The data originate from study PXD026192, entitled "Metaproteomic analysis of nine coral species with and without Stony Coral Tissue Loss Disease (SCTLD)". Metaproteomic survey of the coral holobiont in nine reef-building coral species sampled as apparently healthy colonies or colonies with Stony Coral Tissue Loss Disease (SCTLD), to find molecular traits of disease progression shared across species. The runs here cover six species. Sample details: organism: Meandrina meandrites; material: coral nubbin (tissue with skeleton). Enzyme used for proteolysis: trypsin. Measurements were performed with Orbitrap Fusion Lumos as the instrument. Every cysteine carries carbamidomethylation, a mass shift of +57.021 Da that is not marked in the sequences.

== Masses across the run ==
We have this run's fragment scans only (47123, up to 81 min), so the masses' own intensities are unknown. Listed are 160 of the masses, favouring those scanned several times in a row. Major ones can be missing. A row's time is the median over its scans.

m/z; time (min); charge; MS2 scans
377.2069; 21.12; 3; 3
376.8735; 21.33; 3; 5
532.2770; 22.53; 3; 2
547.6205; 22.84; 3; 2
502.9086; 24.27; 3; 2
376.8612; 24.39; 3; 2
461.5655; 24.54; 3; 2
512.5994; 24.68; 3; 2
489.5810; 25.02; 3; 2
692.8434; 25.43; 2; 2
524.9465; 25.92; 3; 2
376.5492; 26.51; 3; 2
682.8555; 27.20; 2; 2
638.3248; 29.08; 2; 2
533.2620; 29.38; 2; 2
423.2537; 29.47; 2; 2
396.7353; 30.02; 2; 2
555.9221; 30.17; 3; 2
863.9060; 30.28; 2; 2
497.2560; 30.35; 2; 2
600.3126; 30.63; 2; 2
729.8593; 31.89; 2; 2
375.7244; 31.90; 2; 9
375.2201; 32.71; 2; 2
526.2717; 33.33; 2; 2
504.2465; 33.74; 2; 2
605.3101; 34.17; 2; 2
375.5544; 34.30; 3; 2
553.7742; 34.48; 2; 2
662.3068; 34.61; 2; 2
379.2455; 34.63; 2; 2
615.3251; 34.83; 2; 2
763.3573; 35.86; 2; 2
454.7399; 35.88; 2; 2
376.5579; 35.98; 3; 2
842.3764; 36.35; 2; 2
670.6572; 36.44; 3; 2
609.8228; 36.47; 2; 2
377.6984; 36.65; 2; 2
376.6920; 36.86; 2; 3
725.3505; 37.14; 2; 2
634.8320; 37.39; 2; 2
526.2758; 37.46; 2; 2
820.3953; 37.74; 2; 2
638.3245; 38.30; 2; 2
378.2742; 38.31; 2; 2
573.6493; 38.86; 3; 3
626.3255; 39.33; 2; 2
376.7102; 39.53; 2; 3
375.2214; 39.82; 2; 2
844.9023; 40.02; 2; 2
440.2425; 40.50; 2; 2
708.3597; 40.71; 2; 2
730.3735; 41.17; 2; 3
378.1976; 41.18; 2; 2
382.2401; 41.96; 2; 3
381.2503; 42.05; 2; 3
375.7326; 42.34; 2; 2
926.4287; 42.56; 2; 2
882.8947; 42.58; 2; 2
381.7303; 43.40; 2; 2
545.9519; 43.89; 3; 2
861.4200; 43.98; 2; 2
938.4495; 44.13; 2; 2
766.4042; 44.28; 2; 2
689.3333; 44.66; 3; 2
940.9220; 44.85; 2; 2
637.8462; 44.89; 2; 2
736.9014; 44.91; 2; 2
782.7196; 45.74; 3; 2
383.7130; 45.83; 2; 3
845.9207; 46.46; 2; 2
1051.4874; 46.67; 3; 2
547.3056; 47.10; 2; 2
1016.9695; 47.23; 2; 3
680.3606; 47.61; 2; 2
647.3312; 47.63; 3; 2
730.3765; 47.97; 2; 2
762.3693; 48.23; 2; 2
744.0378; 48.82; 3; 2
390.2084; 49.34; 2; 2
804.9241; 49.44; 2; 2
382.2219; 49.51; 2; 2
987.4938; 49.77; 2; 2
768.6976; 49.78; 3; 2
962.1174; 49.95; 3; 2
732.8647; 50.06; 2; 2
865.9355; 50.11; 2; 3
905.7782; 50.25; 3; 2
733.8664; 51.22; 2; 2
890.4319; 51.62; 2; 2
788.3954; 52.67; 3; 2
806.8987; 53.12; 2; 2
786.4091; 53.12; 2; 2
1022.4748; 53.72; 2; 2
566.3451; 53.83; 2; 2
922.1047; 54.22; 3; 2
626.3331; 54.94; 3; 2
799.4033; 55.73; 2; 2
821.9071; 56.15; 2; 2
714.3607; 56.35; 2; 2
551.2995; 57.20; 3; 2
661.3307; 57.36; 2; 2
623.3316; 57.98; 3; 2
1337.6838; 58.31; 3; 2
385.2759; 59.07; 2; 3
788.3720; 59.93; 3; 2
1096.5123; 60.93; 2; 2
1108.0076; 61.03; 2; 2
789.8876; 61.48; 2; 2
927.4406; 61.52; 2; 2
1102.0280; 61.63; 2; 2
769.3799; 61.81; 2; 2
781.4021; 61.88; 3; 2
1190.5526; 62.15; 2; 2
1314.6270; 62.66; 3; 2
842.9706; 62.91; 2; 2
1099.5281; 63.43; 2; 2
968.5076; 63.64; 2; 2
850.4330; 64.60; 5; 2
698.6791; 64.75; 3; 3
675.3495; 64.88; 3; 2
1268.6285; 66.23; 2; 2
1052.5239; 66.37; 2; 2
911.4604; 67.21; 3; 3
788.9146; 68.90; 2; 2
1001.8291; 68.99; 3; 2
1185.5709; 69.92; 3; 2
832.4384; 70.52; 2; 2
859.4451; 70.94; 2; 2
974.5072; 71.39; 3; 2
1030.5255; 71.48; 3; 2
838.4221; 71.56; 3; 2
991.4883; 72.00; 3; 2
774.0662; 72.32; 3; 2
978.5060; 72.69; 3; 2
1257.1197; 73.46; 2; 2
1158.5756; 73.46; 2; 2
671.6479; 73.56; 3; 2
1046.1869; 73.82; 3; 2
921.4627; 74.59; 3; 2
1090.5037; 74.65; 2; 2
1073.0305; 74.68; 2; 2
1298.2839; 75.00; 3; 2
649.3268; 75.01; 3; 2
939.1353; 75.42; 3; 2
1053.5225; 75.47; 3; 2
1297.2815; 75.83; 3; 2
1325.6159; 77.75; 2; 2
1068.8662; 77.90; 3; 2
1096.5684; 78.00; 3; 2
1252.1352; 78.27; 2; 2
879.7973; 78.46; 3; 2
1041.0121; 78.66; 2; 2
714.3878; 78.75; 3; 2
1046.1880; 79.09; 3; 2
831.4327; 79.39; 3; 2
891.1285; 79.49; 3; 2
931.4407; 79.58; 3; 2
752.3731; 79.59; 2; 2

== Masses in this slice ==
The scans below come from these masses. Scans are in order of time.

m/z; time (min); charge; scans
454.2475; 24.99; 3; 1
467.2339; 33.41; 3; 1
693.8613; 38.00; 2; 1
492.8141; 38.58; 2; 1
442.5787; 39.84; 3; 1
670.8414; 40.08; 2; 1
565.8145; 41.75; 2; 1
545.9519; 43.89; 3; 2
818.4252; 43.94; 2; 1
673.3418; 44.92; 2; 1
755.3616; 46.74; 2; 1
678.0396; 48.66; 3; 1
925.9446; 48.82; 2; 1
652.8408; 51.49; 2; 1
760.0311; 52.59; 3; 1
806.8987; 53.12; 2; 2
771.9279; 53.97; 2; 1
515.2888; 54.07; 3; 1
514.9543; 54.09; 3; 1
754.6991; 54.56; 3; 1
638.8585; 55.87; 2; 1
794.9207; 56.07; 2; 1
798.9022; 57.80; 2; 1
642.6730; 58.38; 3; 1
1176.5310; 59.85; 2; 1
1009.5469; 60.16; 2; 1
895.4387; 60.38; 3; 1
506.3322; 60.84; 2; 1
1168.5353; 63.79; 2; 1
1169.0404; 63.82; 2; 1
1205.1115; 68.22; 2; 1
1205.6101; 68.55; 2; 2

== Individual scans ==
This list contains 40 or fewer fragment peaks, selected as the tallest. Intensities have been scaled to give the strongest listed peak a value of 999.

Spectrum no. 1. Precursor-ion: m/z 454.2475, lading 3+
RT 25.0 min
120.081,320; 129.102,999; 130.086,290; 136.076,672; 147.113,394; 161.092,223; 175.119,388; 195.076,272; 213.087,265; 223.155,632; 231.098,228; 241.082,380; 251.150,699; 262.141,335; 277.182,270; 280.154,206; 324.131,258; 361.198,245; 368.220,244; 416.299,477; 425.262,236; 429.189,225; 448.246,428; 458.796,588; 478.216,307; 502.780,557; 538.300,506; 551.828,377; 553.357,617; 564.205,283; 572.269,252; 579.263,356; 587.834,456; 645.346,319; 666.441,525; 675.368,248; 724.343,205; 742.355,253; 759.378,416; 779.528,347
Peptide: EEGEHLIHLRK
P(correct): 90%
Ions assigned: 129.10 is y1-H2O | 130.09 is y1-NH3 | 147.11 is y1 | 231.10 is a2 | 241.08 is b2-H2O | 277.18 is y4(2+) | 324.13 is internal GEH | 368.22 is y9(3+) | 416.30 is y3 | 448.25 is prec-H2O(3+) | 458.80 is y7(2+) | 551.83 is y9(2+) | 553.36 is y4 | 564.21 is b5-H2O | 666.44 is y5 | 779.53 is y6

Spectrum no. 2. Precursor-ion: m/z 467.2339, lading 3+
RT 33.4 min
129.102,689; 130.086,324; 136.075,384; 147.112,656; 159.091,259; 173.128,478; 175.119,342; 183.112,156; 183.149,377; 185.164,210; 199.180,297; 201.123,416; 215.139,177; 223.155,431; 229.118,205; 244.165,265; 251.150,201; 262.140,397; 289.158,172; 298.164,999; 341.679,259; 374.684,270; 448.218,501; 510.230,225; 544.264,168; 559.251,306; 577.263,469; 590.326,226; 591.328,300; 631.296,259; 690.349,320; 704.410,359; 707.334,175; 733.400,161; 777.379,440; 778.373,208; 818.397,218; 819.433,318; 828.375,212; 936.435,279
Peptide: HKDELSLEWDK
P(correct): 99%
Ions assigned: 129.10 is y1-H2O | 130.09 is y1-NH3 | 147.11 is y1 | 159.09 is imm. W | 262.14 is y2 | 448.22 is y3 | 510.23 is b4 | 559.25 is y4-H2O | 577.26 is y4 | 690.35 is y5 | 777.38 is y6

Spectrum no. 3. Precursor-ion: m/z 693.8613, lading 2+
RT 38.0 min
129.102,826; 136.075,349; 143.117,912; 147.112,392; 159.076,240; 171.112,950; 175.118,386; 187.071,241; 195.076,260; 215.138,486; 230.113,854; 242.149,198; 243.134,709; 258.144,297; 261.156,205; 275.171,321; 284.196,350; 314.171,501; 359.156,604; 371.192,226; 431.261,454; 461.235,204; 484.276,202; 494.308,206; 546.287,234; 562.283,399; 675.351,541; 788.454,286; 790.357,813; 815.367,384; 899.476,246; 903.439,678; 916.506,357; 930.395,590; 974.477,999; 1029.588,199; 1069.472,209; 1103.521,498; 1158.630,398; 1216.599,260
Peptide: AVLEAIDEDGVQK
P(correct): 99%
Ions assigned: 129.10 is y1-H2O | 143.12 is a2 | 147.11 is y1 | 171.11 is b2 | 215.14 is internal LE-CO | 243.13 is internal LE | 258.14 is y2-NH3 | 275.17 is y2 | 284.20 is b3 | 314.17 is internal LEA | 431.26 is y4 | 484.28 is b5 | 546.29 is y5 | 790.36 is y7 | 903.44 is y8 | 974.48 is y9 | 1103.52 is y10 | 1216.60 is y11

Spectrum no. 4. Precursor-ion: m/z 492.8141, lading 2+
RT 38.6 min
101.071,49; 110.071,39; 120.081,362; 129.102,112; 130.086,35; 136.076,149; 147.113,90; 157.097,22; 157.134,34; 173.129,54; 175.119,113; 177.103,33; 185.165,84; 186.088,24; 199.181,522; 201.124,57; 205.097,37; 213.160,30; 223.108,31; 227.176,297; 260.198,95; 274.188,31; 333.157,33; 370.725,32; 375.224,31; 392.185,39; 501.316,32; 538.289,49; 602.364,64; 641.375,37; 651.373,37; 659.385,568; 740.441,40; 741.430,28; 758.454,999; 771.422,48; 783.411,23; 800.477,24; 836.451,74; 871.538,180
Peptide: ILVGTNLVR
P(correct): 99%
Ions assigned: 129.10 is internal VG-CO | 157.10 is internal VG | 175.12 is y1 | 185.17 is internal LV-CO | 199.18 is a2 | 213.16 is internal LV | 227.18 is b2 | 274.19 is y2 | 370.73 is y7-H2O(2+) | 501.32 is y4 | 602.36 is y5 | 641.38 is y6-H2O | 659.39 is y6 | 740.44 is y7-H2O | 741.43 is y7-NH3 | 758.45 is y7 | 871.54 is y8

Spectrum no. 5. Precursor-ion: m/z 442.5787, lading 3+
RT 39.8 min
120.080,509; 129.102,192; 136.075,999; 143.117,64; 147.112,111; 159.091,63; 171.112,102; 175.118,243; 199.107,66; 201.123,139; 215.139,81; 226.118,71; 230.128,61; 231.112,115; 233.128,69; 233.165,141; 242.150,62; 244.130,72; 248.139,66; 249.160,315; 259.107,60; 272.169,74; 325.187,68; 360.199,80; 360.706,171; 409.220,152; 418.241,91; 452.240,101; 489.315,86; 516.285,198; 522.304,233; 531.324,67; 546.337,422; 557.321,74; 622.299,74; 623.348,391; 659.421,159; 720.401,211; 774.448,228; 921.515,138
Peptide: YIQFDLGSVRK
P(correct): 99%
Ions assigned: 120.08 is imm. F | 129.10 is y1-H2O | 136.08 is imm. Y | 143.12 is internal LG-CO | 147.11 is y1 | 171.11 is internal LG | 226.12 is internal GSV-H2O | 242.15 is internal IQ | 244.13 is internal GSV | 249.16 is a2 | 489.32 is y4 | 516.29 is y9-H2O(2+) | 546.34 is y5 | 659.42 is y6 | 774.45 is y7 | 921.52 is y8

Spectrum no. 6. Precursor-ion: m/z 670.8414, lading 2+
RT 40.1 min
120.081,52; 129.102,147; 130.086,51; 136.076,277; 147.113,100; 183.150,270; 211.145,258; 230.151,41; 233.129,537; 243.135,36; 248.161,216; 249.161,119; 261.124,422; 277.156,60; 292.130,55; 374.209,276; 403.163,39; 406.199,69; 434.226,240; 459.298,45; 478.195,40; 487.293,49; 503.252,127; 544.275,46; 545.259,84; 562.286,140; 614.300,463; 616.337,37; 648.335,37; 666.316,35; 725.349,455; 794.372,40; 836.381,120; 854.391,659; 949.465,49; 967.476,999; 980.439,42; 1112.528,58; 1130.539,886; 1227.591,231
Peptide: LPYIEYQGETK
P(correct): 99%
Ions assigned: 129.10 is y1-H2O | 130.09 is y1-NH3 | 136.08 is imm. Y | 147.11 is y1 | 183.15 is a2 | 211.15 is b2 | 230.15 is y2-H2O | 233.13 is internal PY-CO | 243.14 is internal IE | 248.16 is y2 | 249.16 is internal YI-CO | 261.12 is internal PY | 277.16 is internal YI | 292.13 is internal YQ | 374.21 is b3 | 406.20 is internal YIE | 434.23 is y4 | 459.30 is a4 | 478.20 is internal EYQG | 487.29 is b4 | 503.25 is internal PYIE | 544.28 is y5-H2O | 545.26 is y5-NH3 | 562.29 is y5 | 614.30 is y10(2+) | 616.34 is b5 | 666.32 is internal PYIEY | 725.35 is y6 | 794.37 is internal PYIEYQ | 836.38 is y7-H2O | 854.39 is y7 | 949.47 is y8-H2O | 967.48 is y8 | 1112.53 is y9-H2O | 1130.54 is y9 | 1227.59 is y10

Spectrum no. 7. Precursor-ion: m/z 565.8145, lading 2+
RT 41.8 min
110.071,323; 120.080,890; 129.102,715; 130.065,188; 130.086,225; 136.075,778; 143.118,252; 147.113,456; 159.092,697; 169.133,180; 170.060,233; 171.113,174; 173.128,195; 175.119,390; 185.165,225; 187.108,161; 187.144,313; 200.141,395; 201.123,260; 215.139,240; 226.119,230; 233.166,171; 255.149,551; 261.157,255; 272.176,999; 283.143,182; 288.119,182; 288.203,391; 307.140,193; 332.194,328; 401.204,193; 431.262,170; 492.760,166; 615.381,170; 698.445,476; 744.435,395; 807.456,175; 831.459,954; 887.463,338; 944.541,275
Peptide: WLSEALVANK
P(correct): 99%
Ions assigned: 129.10 is y1-H2O | 130.09 is y1-NH3 | 147.11 is y1 | 159.09 is imm. W | 261.16 is y2 | 272.18 is a2 | 288.12 is internal SEA | 332.19 is y3 | 401.20 is internal LSEA | 431.26 is y4 | 615.38 is y6 | 744.44 is y7 | 831.46 is y8 | 944.54 is y9

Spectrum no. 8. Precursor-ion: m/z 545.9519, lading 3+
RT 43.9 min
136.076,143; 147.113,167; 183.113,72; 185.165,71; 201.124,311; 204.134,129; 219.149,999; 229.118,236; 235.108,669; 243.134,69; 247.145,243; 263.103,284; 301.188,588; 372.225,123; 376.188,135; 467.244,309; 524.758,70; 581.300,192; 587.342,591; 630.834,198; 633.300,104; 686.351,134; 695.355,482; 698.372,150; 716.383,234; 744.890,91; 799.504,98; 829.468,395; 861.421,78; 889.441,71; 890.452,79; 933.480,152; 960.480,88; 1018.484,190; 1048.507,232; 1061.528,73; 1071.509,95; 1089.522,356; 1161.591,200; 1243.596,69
Peptide: FVEVIDFREEAPGK
P(correct): 99%
Ions assigned: 147.11 is y1 | 201.12 is internal VE-CO | 204.13 is y2 | 219.15 is a2 | 229.12 is internal VE | 235.11 is internal DF-CO | 247.15 is b2 | 263.10 is internal DF | 301.19 is y3 | 372.23 is y4 | 376.19 is b3 | 467.24 is y8(2+) | 524.76 is y9(2+) | 581.30 is y10(2+) | 630.83 is y11(2+) | 686.35 is y12-H2O(2+) | 695.36 is y12(2+) | 744.89 is y13(2+) | 933.48 is y8 | 1048.51 is y9 | 1161.59 is y10

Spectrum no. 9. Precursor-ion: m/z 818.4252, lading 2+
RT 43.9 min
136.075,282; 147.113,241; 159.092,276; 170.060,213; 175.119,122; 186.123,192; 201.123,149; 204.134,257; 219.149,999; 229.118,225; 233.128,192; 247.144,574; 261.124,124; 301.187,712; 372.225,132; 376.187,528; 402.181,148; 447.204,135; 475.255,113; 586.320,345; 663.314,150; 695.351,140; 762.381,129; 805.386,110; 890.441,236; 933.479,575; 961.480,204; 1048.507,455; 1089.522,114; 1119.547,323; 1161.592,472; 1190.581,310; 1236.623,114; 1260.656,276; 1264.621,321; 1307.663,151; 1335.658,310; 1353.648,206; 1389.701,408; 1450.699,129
The same neutral mass as scan 8, at another charge and at about the same time. Recurring here: that scan's y1, y2, y3, y4, y8, y9, y10 and y12(2+).
Peptide: FVEVIDFREEAPGK
P(correct): 99%
Ions assigned: 147.11 is y1 | 186.12 is y2-H2O | 201.12 is internal VE-CO | 204.13 is y2 | 219.15 is a2 | 229.12 is internal VE | 247.14 is b2 | 301.19 is y3 | 372.23 is y4 | 376.19 is b3 | 475.26 is b4 | 695.35 is y12(2+) | 933.48 is y8 | 1048.51 is y9 | 1161.59 is y10 | 1236.62 is a10 | 1260.66 is y11 | 1264.62 is b10 | 1307.66 is a11 | 1335.66 is b11 | 1389.70 is y12

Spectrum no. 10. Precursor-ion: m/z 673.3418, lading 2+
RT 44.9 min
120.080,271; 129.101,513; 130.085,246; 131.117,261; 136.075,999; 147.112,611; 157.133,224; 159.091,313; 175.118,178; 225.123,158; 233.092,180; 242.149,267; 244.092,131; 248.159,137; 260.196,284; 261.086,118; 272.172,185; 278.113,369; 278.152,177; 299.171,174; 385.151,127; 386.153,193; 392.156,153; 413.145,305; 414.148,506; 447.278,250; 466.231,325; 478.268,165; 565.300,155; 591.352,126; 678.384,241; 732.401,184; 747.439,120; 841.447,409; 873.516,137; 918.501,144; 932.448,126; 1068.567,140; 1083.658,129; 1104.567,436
Peptide: YNNLYLVSMTK
P(correct): 90%
Ions assigned: 129.10 is y1-H2O | 130.09 is y1-NH3 | 136.08 is imm. Y | 147.11 is y1 | 248.16 is y2 | 261.09 is b2-NH3 | 278.11 is b2 | 392.16 is b3 | 466.23 is y4 | 565.30 is y5 | 678.38 is y6 | 841.45 is y7 | 1068.57 is y9

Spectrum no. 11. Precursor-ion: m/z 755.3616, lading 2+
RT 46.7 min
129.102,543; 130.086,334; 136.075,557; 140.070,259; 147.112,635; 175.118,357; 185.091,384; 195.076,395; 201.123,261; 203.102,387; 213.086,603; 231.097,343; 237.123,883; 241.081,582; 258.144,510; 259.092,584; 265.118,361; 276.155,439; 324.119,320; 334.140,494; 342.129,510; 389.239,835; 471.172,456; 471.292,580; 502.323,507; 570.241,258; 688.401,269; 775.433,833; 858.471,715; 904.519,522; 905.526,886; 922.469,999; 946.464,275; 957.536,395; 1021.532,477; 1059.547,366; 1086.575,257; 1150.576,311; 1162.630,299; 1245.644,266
Peptide: ETEEVM(ox)SWILEK
P(correct): 99%
Ions assigned: 129.10 is y1-H2O | 130.09 is y1-NH3 | 147.11 is y1 | 203.10 is a2 | 213.09 is b2-H2O | 231.10 is b2 | 241.08 is internal EE-H2O | 258.14 is y2-H2O | 259.09 is internal EE | 276.16 is y2 | 334.14 is internal VM(ox)S | 342.13 is b3-H2O | 389.24 is y3 | 471.17 is b4-H2O | 502.32 is y4 | 570.24 is b5-H2O | 688.40 is y5 | 775.43 is y6 | 858.47 is y7-CH4SO | 922.47 is y7 | 957.54 is y8-CH4SO | 1021.53 is y8 | 1086.58 is y9-CH4SO | 1150.58 is y9

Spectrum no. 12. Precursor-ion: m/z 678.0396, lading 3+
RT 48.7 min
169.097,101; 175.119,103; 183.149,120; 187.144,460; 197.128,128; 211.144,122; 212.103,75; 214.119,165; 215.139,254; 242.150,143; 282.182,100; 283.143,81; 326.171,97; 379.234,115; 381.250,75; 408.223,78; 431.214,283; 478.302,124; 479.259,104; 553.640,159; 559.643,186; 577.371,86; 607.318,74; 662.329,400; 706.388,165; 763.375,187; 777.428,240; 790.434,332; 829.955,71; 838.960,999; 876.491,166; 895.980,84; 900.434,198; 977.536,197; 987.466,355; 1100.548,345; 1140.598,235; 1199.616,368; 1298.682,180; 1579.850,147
Peptide: AAVNPPALVVLSHTPMSATR
P(correct): 99%
Ions assigned: 169.10 is internal PA | 175.12 is y1 | 212.10 is internal NP | 214.12 is internal VN | 242.15 is b3 | 282.18 is internal PAL | 283.14 is y5(2+) | 379.23 is internal PPAL | 381.25 is internal PALV | 408.22 is internal VNPP | 478.30 is internal PPALV | 577.37 is internal PPALVV | 662.33 is y6 | 706.39 is y13(2+) | 763.38 is y7 | 790.43 is y15(2+) | 829.96 is y16-H2O(2+) | 838.96 is y16(2+) | 895.98 is y17(2+) | 900.43 is y8 | 987.47 is y9 | 1100.55 is y10 | 1199.62 is y11 | 1298.68 is y12 | 1579.85 is y15

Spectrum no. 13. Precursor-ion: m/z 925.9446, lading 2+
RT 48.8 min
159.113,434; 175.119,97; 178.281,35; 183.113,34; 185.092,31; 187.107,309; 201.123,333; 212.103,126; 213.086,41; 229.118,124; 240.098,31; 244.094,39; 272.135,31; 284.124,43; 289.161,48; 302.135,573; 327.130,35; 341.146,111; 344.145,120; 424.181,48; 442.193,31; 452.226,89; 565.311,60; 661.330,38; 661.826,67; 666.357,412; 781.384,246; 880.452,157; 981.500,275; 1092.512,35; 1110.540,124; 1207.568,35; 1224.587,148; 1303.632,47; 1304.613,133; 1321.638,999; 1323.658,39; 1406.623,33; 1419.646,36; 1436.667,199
Peptide: no peptide assigned

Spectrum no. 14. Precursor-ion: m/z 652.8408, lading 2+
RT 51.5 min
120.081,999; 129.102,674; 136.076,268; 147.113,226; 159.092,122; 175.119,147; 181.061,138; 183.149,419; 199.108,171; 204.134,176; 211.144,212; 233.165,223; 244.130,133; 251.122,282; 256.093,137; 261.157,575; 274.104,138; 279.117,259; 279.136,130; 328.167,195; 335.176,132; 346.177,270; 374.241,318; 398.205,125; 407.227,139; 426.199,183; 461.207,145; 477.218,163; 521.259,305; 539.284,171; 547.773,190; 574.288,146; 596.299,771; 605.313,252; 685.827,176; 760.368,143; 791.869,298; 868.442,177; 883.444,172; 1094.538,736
Peptide: LPPEYAIWMGK
P(correct): 99%
Ions assigned: 129.10 is y1-H2O | 136.08 is imm. Y | 147.11 is y1 | 159.09 is imm. W | 183.15 is a2 | 204.13 is y2 | 211.14 is b2 | 335.18 is y3 | 461.21 is internal PEYA | 521.26 is y4 | 547.77 is y9(2+) | 574.29 is internal PEYAI | 596.30 is y10(2+) | 760.37 is internal PEYAIW | 868.44 is y7 | 1094.54 is y9

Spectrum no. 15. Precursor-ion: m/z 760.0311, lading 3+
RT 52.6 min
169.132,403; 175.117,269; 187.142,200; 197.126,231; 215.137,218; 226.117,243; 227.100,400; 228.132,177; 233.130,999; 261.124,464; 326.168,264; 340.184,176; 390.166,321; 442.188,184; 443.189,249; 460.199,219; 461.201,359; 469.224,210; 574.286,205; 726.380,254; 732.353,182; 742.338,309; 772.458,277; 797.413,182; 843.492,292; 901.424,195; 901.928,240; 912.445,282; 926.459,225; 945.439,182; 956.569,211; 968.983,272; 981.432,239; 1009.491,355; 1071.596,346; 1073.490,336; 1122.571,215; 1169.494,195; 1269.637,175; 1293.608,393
Peptide: M(ox)LESPELEFIM(ox)EAHNGLSAK
P(correct): 90%
Ions assigned: 197.13 is b2-CH4SO | 233.13 is a2 | 261.12 is b2 | 326.17 is b3-CH4SO | 340.18 is internal PEL | 390.17 is b3 | 461.20 is internal IM(ox)EA | 469.22 is internal PELE | 726.38 is y7 | 797.41 is y8 | 901.42 is y16(2+) | 901.93 is y16(2+) M+1 | 926.46 is y9 | 1009.49 is y10-CH4SO | 1073.49 is y10 | 1122.57 is y11-CH4SO | 1269.64 is y12-CH4SO

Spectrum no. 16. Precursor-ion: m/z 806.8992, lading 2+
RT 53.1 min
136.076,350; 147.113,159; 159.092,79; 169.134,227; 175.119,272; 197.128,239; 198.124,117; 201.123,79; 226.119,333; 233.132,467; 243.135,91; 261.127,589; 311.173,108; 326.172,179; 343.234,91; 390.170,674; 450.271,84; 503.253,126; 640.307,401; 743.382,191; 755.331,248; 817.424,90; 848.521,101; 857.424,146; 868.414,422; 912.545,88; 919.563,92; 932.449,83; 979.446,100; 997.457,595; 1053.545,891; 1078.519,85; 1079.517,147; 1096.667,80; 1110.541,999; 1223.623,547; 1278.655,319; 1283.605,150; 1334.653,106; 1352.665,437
Peptide: unassigned

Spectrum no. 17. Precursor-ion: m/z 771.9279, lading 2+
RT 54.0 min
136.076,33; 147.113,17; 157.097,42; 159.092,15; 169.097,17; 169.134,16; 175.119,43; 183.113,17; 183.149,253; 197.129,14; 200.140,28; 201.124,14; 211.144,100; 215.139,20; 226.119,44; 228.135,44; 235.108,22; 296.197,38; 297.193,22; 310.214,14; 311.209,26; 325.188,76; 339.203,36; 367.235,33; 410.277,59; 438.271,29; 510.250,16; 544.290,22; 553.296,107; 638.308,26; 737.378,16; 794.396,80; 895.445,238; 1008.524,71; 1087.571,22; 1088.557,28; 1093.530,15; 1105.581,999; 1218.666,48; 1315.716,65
Peptide: VGAPIPITGVQFGMR
P(correct): 99%
Ions assigned: 157.10 is b2 | 169.10 is internal AP | 175.12 is y1 | 183.15 is internal PI-CO | 197.13 is internal IT-H2O | 200.14 is a3 | 211.14 is internal PI | 215.14 is internal IT | 226.12 is internal GAP | 228.14 is b3 | 297.19 is a4 | 325.19 is b4 | 339.20 is internal GAPI | 410.28 is a5 | 438.27 is b5 | 510.25 is y4 | 544.29 is y10-H2O(2+) | 553.30 is y10(2+) | 638.31 is y5 | 737.38 is y6 | 794.40 is y7 | 895.45 is y8 | 1008.52 is y9 | 1087.57 is y10-H2O | 1088.56 is y10-NH3 | 1105.58 is y10 | 1218.67 is y11 | 1315.72 is y12

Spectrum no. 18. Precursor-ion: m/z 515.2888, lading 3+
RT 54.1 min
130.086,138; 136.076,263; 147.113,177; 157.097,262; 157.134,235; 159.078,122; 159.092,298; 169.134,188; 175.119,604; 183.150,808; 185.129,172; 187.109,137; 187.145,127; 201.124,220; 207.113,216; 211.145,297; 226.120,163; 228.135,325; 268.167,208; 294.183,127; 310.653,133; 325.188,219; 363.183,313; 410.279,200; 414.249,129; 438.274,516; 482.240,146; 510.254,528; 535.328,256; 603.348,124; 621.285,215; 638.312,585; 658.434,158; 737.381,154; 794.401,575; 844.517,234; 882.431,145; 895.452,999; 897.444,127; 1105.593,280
Peptide: VGAPIPITGVQFGMR selected as M+1
P(correct): 99%
Ions assigned: 157.10 is b2 | 159.08 is internal TG | 175.12 is y1 | 183.15 is internal PI-CO | 211.15 is internal PI | 226.12 is internal GAP | 228.14 is b3 | 325.19 is b4 | 363.18 is y3 | 410.28 is a5 | 438.27 is b5 | 510.25 is y4 | 535.33 is b6 | 621.29 is y5-NH3 | 638.31 is y5 | 737.38 is y6 | 794.40 is y7 | 895.45 is y8 | 1105.59 is y10

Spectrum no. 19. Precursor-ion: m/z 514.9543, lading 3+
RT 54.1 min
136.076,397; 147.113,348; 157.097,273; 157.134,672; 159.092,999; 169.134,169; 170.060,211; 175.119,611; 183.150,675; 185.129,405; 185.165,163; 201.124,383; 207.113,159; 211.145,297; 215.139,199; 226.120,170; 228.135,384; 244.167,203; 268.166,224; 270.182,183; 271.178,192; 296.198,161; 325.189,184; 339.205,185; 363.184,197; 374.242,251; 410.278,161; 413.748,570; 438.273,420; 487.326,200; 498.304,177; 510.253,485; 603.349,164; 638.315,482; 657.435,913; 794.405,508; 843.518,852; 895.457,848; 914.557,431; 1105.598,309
The same neutral mass as scan 17, in a different charge state and at about the same time. Recurring here: scan 17's b4, b5, y1, y4, y5, y7, y8 and y10.
Peptide: VGAPIPITGVQFGMR
P(correct): 99%
Ions assigned: 157.10 is b2 | 175.12 is y1 | 226.12 is internal GAP | 228.14 is b3 | 325.19 is b4 | 339.21 is internal GAPI | 363.18 is y3 | 410.28 is a5 | 438.27 is b5 | 510.25 is y4 | 638.32 is y5 | 794.41 is y7 | 895.46 is y8 | 1105.60 is y10

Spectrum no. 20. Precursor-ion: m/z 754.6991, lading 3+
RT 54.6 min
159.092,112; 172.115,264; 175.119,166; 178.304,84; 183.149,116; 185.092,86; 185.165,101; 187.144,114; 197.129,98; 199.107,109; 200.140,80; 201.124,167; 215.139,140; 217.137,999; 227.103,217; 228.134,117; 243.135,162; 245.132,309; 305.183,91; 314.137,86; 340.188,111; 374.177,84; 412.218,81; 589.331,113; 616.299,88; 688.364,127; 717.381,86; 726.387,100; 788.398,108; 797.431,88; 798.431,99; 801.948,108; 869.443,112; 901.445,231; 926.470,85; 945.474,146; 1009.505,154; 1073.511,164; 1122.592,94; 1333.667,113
Relative to scan 15, the neutral mass is about 16.00 Da lighter. The peaks in common include that scan's y7, y8, y9 and y10. Shifted by that mass: scan 15's b2 to 245.13, b3 to 374.18.
Peptide: MLESPELEFIM(ox)EAHNGLSAK
P(correct): 99%
Ions assigned: 185.09 is internal SP | 199.11 is internal PE-CO | 200.14 is y2-H2O | 201.12 is y2-NH3 | 215.14 is internal LE-CO | 217.14 is a2 | 227.10 is internal PE | 243.14 is internal LE | 245.13 is b2 | 305.18 is y3 | 314.14 is internal ESP | 340.19 is internal PEL | 374.18 is b3 | 589.33 is y6 | 616.30 is internal PELEF | 726.39 is y7 | 788.40 is y14(2+) | 797.43 is y8 | 869.44 is y16-CH4SO(2+) | 901.45 is y16(2+) | 926.47 is y9 | 1009.51 is y10-CH4SO | 1073.51 is y10 | 1122.59 is y11-CH4SO | 1333.67 is y12

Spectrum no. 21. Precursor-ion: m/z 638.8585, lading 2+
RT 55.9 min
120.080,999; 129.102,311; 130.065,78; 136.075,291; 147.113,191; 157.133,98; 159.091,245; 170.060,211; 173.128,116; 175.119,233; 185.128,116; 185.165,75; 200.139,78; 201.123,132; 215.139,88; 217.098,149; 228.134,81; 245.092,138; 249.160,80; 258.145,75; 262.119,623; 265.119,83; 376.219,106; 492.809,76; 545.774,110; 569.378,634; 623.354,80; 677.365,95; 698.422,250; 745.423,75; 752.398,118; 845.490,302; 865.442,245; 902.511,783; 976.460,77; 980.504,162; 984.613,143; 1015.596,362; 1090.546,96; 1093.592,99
Peptide: FNLGFEPAIIR
P(correct): 99%
Ions assigned: 120.08 is imm. F | 157.13 is internal AI-CO | 175.12 is y1 | 185.13 is internal AI | 200.14 is internal NL-CO | 228.13 is internal NL | 245.09 is b2-NH3 | 262.12 is b2 | 569.38 is y5 | 698.42 is y6 | 845.49 is y7 | 902.51 is y8 | 1015.60 is y9

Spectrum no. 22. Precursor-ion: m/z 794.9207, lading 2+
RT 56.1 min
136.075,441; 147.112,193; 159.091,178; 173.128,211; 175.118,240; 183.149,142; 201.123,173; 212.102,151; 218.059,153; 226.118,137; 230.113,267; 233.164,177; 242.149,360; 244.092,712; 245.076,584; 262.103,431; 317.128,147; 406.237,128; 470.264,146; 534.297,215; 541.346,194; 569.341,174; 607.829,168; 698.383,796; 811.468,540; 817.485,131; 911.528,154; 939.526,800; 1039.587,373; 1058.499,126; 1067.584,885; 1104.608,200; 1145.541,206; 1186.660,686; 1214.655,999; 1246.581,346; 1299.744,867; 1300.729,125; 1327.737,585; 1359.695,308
Peptide: LRDALELQQFIQD
P(correct): 99%
Ions assigned: 242.15 is internal LQ | 244.09 is y2-H2O | 245.08 is y2-NH3 | 262.10 is y2 | 406.24 is b7(2+) | 470.26 is b8(2+) | 534.30 is b9(2+) | 541.35 is a5 | 569.34 is b5 | 607.83 is b10(2+) | 698.38 is b6 | 811.47 is b7 | 911.53 is a8 | 939.53 is b8 | 1039.59 is a9 | 1067.58 is b9 | 1186.66 is a10 | 1214.66 is b10 | 1299.74 is a11 | 1327.74 is b11

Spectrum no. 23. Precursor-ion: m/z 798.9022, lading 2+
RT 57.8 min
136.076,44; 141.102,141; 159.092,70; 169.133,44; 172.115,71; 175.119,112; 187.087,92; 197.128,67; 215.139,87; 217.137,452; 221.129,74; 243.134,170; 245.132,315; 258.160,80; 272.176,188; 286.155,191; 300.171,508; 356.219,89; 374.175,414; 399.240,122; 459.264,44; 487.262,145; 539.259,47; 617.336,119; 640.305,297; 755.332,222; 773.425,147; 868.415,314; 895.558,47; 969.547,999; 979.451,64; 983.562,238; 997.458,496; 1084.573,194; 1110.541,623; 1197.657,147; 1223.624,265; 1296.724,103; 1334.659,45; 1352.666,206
Peptide: unassigned

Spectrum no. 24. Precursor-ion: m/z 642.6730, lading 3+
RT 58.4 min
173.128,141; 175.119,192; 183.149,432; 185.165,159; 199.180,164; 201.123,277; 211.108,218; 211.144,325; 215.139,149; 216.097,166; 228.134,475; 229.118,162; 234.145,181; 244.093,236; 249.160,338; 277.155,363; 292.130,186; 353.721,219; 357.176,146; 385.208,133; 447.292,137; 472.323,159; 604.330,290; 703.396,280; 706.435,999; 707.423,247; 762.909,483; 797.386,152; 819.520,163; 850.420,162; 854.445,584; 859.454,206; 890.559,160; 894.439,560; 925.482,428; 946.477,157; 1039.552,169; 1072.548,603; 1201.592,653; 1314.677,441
Peptide: VQSSPLLEFAFMEATKK
P(correct): 99%
Ions assigned: 211.11 is b2-NH3 | 228.13 is b2 | 385.21 is internal SSPL | 447.29 is y4 | 762.91 is y13(2+) | 925.48 is y8 | 1201.59 is y10 | 1314.68 is y11

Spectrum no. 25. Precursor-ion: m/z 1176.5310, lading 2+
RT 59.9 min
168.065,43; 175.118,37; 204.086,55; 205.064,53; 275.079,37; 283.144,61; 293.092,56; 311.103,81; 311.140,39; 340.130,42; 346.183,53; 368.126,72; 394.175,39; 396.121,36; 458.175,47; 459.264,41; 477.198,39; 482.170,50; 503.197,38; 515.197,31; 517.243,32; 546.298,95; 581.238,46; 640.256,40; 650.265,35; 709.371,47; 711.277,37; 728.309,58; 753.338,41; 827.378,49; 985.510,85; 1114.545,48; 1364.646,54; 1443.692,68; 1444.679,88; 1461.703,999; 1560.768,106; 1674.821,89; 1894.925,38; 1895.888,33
Peptide: FYM(ox)GYNVPSYEYLYNLGDK
P(correct): 99%
Ions assigned: 205.06 is internal M(ox)G | 283.14 is a2 | 311.14 is b2 | 458.18 is b3 | 477.20 is internal PSYE | 482.17 is internal M(ox)GYN | 515.20 is b4 | 546.30 is y5 | 728.31 is b6-CH4SO | 827.38 is b7-CH4SO | 985.51 is y8 | 1114.55 is y9 | 1364.65 is y11 | 1443.69 is y12-H2O | 1444.68 is y12-NH3 | 1461.70 is y12 | 1560.77 is y13 | 1674.82 is y14 | 1894.93 is y16

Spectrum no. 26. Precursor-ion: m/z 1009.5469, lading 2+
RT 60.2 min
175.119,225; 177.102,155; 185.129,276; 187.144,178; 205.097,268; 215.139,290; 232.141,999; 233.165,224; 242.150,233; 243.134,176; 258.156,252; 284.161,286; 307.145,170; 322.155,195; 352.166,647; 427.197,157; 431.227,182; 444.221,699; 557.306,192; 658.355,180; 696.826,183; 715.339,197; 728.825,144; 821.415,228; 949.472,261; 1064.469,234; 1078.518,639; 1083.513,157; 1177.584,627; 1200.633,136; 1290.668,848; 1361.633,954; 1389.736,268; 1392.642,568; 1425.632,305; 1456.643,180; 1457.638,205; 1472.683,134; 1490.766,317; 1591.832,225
Peptide: LALETTVLVEQYTLPDGR
P(correct): 99%
Ions assigned: 175.12 is y1 | 185.13 is b2 | 187.14 is internal TL-CO | 215.14 is internal TL | 232.14 is y2 | 243.13 is internal LE | 427.20 is y4-NH3 | 444.22 is y4 | 557.31 is y5 | 658.36 is y6 | 821.42 is y7 | 949.47 is y8 | 1078.52 is y9 | 1177.58 is y10 | 1290.67 is y11 | 1389.74 is y12 | 1591.83 is y14

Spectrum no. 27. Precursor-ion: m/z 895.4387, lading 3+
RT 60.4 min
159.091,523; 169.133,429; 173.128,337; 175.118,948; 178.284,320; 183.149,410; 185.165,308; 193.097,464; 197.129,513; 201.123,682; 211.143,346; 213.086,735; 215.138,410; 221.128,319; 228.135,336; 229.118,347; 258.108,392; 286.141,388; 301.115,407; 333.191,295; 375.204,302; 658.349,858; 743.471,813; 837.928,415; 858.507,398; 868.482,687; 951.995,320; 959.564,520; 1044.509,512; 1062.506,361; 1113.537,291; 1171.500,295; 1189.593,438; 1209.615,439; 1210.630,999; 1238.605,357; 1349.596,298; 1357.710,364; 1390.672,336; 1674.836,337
Peptide: GAGYTFGQDISETFNHTN(deam)GLTLIAR
P(correct): 90%
Ions assigned: 175.12 is y1 | 286.14 is internal N(deam)GL | 301.12 is internal GQD | 743.47 is y7 | 837.93 is y15(2+) | 858.51 is y8 | 952.00 is y17(2+) | 959.56 is y9 | 1044.51 is y19(2+) | 1210.63 is y11 | 1357.71 is y12 | 1674.84 is y15

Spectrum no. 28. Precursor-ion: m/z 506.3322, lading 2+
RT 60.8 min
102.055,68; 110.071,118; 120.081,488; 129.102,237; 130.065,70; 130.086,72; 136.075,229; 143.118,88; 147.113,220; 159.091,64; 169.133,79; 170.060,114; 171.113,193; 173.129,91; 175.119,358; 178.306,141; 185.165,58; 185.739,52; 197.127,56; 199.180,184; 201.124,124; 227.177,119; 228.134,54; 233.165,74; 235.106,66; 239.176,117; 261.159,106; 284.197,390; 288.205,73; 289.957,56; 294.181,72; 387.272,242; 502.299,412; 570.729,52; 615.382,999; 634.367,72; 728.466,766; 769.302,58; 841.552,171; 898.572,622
Peptide: LGLLLDVLR
P(correct): 99%
Ions assigned: 143.12 is a2 | 171.11 is b2 | 175.12 is y1 | 199.18 is internal LL-CO | 227.18 is internal LL | 284.20 is b3 | 288.21 is y2 | 387.27 is y3 | 502.30 is y4 | 615.38 is y5 | 728.47 is y6 | 841.55 is y7 | 898.57 is y8

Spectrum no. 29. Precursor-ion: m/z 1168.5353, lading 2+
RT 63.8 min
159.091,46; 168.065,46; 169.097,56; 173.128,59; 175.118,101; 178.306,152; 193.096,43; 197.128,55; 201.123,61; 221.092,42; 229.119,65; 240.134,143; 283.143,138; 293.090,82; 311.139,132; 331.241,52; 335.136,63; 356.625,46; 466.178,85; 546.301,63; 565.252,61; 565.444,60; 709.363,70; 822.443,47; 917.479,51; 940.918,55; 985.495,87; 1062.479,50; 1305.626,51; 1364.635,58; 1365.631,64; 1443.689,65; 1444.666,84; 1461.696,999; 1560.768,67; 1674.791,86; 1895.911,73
Compared with scan 25, the neutral mass is about 15.99 Da lighter. Recurring here: that scan's b2, y8, y11, y12, y13 and y14.
Peptide: FYMGYNVPSYEYLYNLGDK
P(correct): 90%
Ions assigned: 193.10 is internal GY-CO | 197.13 is internal VP | 221.09 is internal GY | 283.14 is a2 | 311.14 is b2 | 335.14 is internal GYN | 466.18 is internal MGYN | 709.36 is y6 | 822.44 is y7 | 985.50 is y8 | 1364.64 is y11 | 1365.63 is y11 M+1 | 1443.69 is y12-H2O | 1444.67 is y12-NH3 | 1461.70 is y12 | 1560.77 is y13 | 1674.79 is y14

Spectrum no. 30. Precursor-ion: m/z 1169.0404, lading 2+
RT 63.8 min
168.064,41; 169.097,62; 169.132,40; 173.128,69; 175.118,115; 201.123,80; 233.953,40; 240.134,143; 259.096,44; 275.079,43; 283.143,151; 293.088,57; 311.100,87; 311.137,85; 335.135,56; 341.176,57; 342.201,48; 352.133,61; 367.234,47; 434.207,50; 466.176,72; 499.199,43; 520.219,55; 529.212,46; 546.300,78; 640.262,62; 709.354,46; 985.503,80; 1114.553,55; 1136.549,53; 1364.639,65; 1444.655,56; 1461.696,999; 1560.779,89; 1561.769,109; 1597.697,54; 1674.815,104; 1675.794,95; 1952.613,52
Peptide: FYMGYNVPSYEYLYNLGDK selected as M+1
P(correct): 98%
Ions assigned: 283.14 is a2 | 311.14 is b2 | 335.14 is internal GYN | 352.13 is internal YMG | 434.21 is internal GYNV | 466.18 is internal MGYN | 499.20 is b4 | 640.26 is internal PSYEY | 709.35 is y6 | 985.50 is y8 | 1114.55 is y9 | 1364.64 is y11 | 1444.66 is y12-NH3 | 1461.70 is y12 | 1560.78 is y13 | 1561.77 is y13 M+1 | 1674.82 is y14

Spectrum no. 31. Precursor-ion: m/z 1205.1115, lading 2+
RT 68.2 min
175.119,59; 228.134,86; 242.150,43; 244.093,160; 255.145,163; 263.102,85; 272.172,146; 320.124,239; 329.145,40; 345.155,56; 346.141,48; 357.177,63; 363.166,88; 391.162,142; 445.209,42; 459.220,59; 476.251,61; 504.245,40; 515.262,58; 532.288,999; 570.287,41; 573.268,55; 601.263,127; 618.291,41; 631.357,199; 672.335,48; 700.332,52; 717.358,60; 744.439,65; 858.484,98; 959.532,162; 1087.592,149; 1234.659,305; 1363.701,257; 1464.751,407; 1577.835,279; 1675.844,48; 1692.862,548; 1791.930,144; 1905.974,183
Peptide: FDGALNVDLTEFQTNLVPYPR
P(correct): 95%
Ions assigned: 175.12 is y1 | 228.13 is internal LN | 242.15 is internal GAL | 244.09 is internal DGA | 255.15 is y2-NH3 | 263.10 is b2 | 272.17 is y2 | 320.12 is b3 | 329.15 is internal NVD | 357.18 is internal DGAL | 363.17 is a4 | 391.16 is b4 | 476.25 is a5 | 504.25 is b5 | 515.26 is y4-NH3 | 532.29 is y4 | 601.26 is b6-NH3 | 618.29 is b6 | 631.36 is y5 | 700.33 is b7-NH3 | 717.36 is b7 | 744.44 is y6 | 858.48 is y7 | 959.53 is y8 | 1087.59 is y9 | 1234.66 is y10 | 1363.70 is y11 | 1464.75 is y12 | 1577.84 is y13 | 1675.84 is y14-NH3 | 1692.86 is y14 | 1791.93 is y15 | 1905.97 is y16

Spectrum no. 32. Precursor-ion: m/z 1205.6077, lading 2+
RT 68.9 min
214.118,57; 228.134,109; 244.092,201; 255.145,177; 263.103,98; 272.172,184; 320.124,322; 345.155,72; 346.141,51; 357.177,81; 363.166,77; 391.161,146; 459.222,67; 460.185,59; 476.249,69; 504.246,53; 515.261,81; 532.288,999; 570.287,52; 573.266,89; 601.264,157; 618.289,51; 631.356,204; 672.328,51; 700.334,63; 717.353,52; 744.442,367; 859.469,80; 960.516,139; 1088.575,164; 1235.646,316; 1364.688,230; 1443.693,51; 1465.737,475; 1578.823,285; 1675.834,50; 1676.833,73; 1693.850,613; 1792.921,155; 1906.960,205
Relative to scan 31, the neutral mass is about 0.99 Da heavier. Shared peaks include that scan's b4, b5, b6, b7, y2, y4, y5 and y6. Shifted by that mass: scan 31's y7 to 859.47, y8 to 960.52, y9 to 1088.58, y10 to 1235.65, y11 to 1364.69.
Peptide: FDGALNVDLTEFQTN(deam)LVPYPR
P(correct): 70%
Next best: FDGAINVDITEFQTN(deam)LVPYPR, probability 30%
I/L variants: identical fragment masses.
Ions assigned (first sequence): 214.12 is internal NV | 228.13 is internal LN | 244.09 is internal DGA | 255.15 is y2-NH3 | 263.10 is b2 | 272.17 is y2 | 320.12 is b3 | 357.18 is internal DGAL | 363.17 is a4 | 391.16 is b4 | 476.25 is a5 | 504.25 is b5 | 515.26 is y4-NH3 | 532.29 is y4 | 601.26 is b6-NH3 | 618.29 is b6 | 631.36 is y5 | 700.33 is b7-NH3 | 717.35 is b7 | 744.44 is y6 | 859.47 is y7 | 960.52 is y8 | 1088.58 is y9 | 1235.65 is y10 | 1364.69 is y11 | 1465.74 is y12 | 1578.82 is y13 | 1675.83 is y14-H2O | 1676.83 is y14-NH3 | 1693.85 is y14 | 1792.92 is y15 | 1906.96 is y16

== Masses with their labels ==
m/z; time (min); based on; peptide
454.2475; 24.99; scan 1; EEGEHLIHLRK
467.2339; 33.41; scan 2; HKDELSLEWDK
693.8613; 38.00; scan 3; AVLEAIDEDGVQK
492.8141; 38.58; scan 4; ILVGTNLVR
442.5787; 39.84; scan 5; YIQFDLGSVRK
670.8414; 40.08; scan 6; LPYIEYQGETK
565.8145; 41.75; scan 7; WLSEALVANK
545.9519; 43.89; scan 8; FVEVIDFREEAPGK
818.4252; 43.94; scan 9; FVEVIDFREEAPGK
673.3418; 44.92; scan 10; YNNLYLVSMTK
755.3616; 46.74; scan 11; ETEEVM(ox)SWILEK
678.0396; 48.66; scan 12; AAVNPPALVVLSHTPMSATR
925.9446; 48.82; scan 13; unknown
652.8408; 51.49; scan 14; LPPEYAIWMGK
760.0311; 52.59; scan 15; M(ox)LESPELEFIM(ox)EAHNGLSAK
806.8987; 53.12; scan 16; unknown
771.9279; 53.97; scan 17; VGAPIPITGVQFGMR
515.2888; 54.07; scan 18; VGAPIPITGVQFGMR selected as M+1
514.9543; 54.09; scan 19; VGAPIPITGVQFGMR
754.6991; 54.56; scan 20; MLESPELEFIM(ox)EAHNGLSAK
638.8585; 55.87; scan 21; FNLGFEPAIIR
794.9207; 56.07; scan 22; LRDALELQQFIQD
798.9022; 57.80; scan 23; unknown
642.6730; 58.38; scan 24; VQSSPLLEFAFMEATKK
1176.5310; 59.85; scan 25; FYM(ox)GYNVPSYEYLYNLGDK
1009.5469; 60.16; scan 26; LALETTVLVEQYTLPDGR
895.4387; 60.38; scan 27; GAGYTFGQDISETFNHTN(deam)GLTLIAR
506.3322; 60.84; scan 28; LGLLLDVLR
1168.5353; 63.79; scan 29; FYMGYNVPSYEYLYNLGDK
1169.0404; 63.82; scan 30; FYMGYNVPSYEYLYNLGDK selected as M+1
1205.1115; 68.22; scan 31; FDGALNVDLTEFQTNLVPYPR
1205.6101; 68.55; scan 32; FDGALNVDLTEFQTN(deam)LVPYPR (I or L uncertain)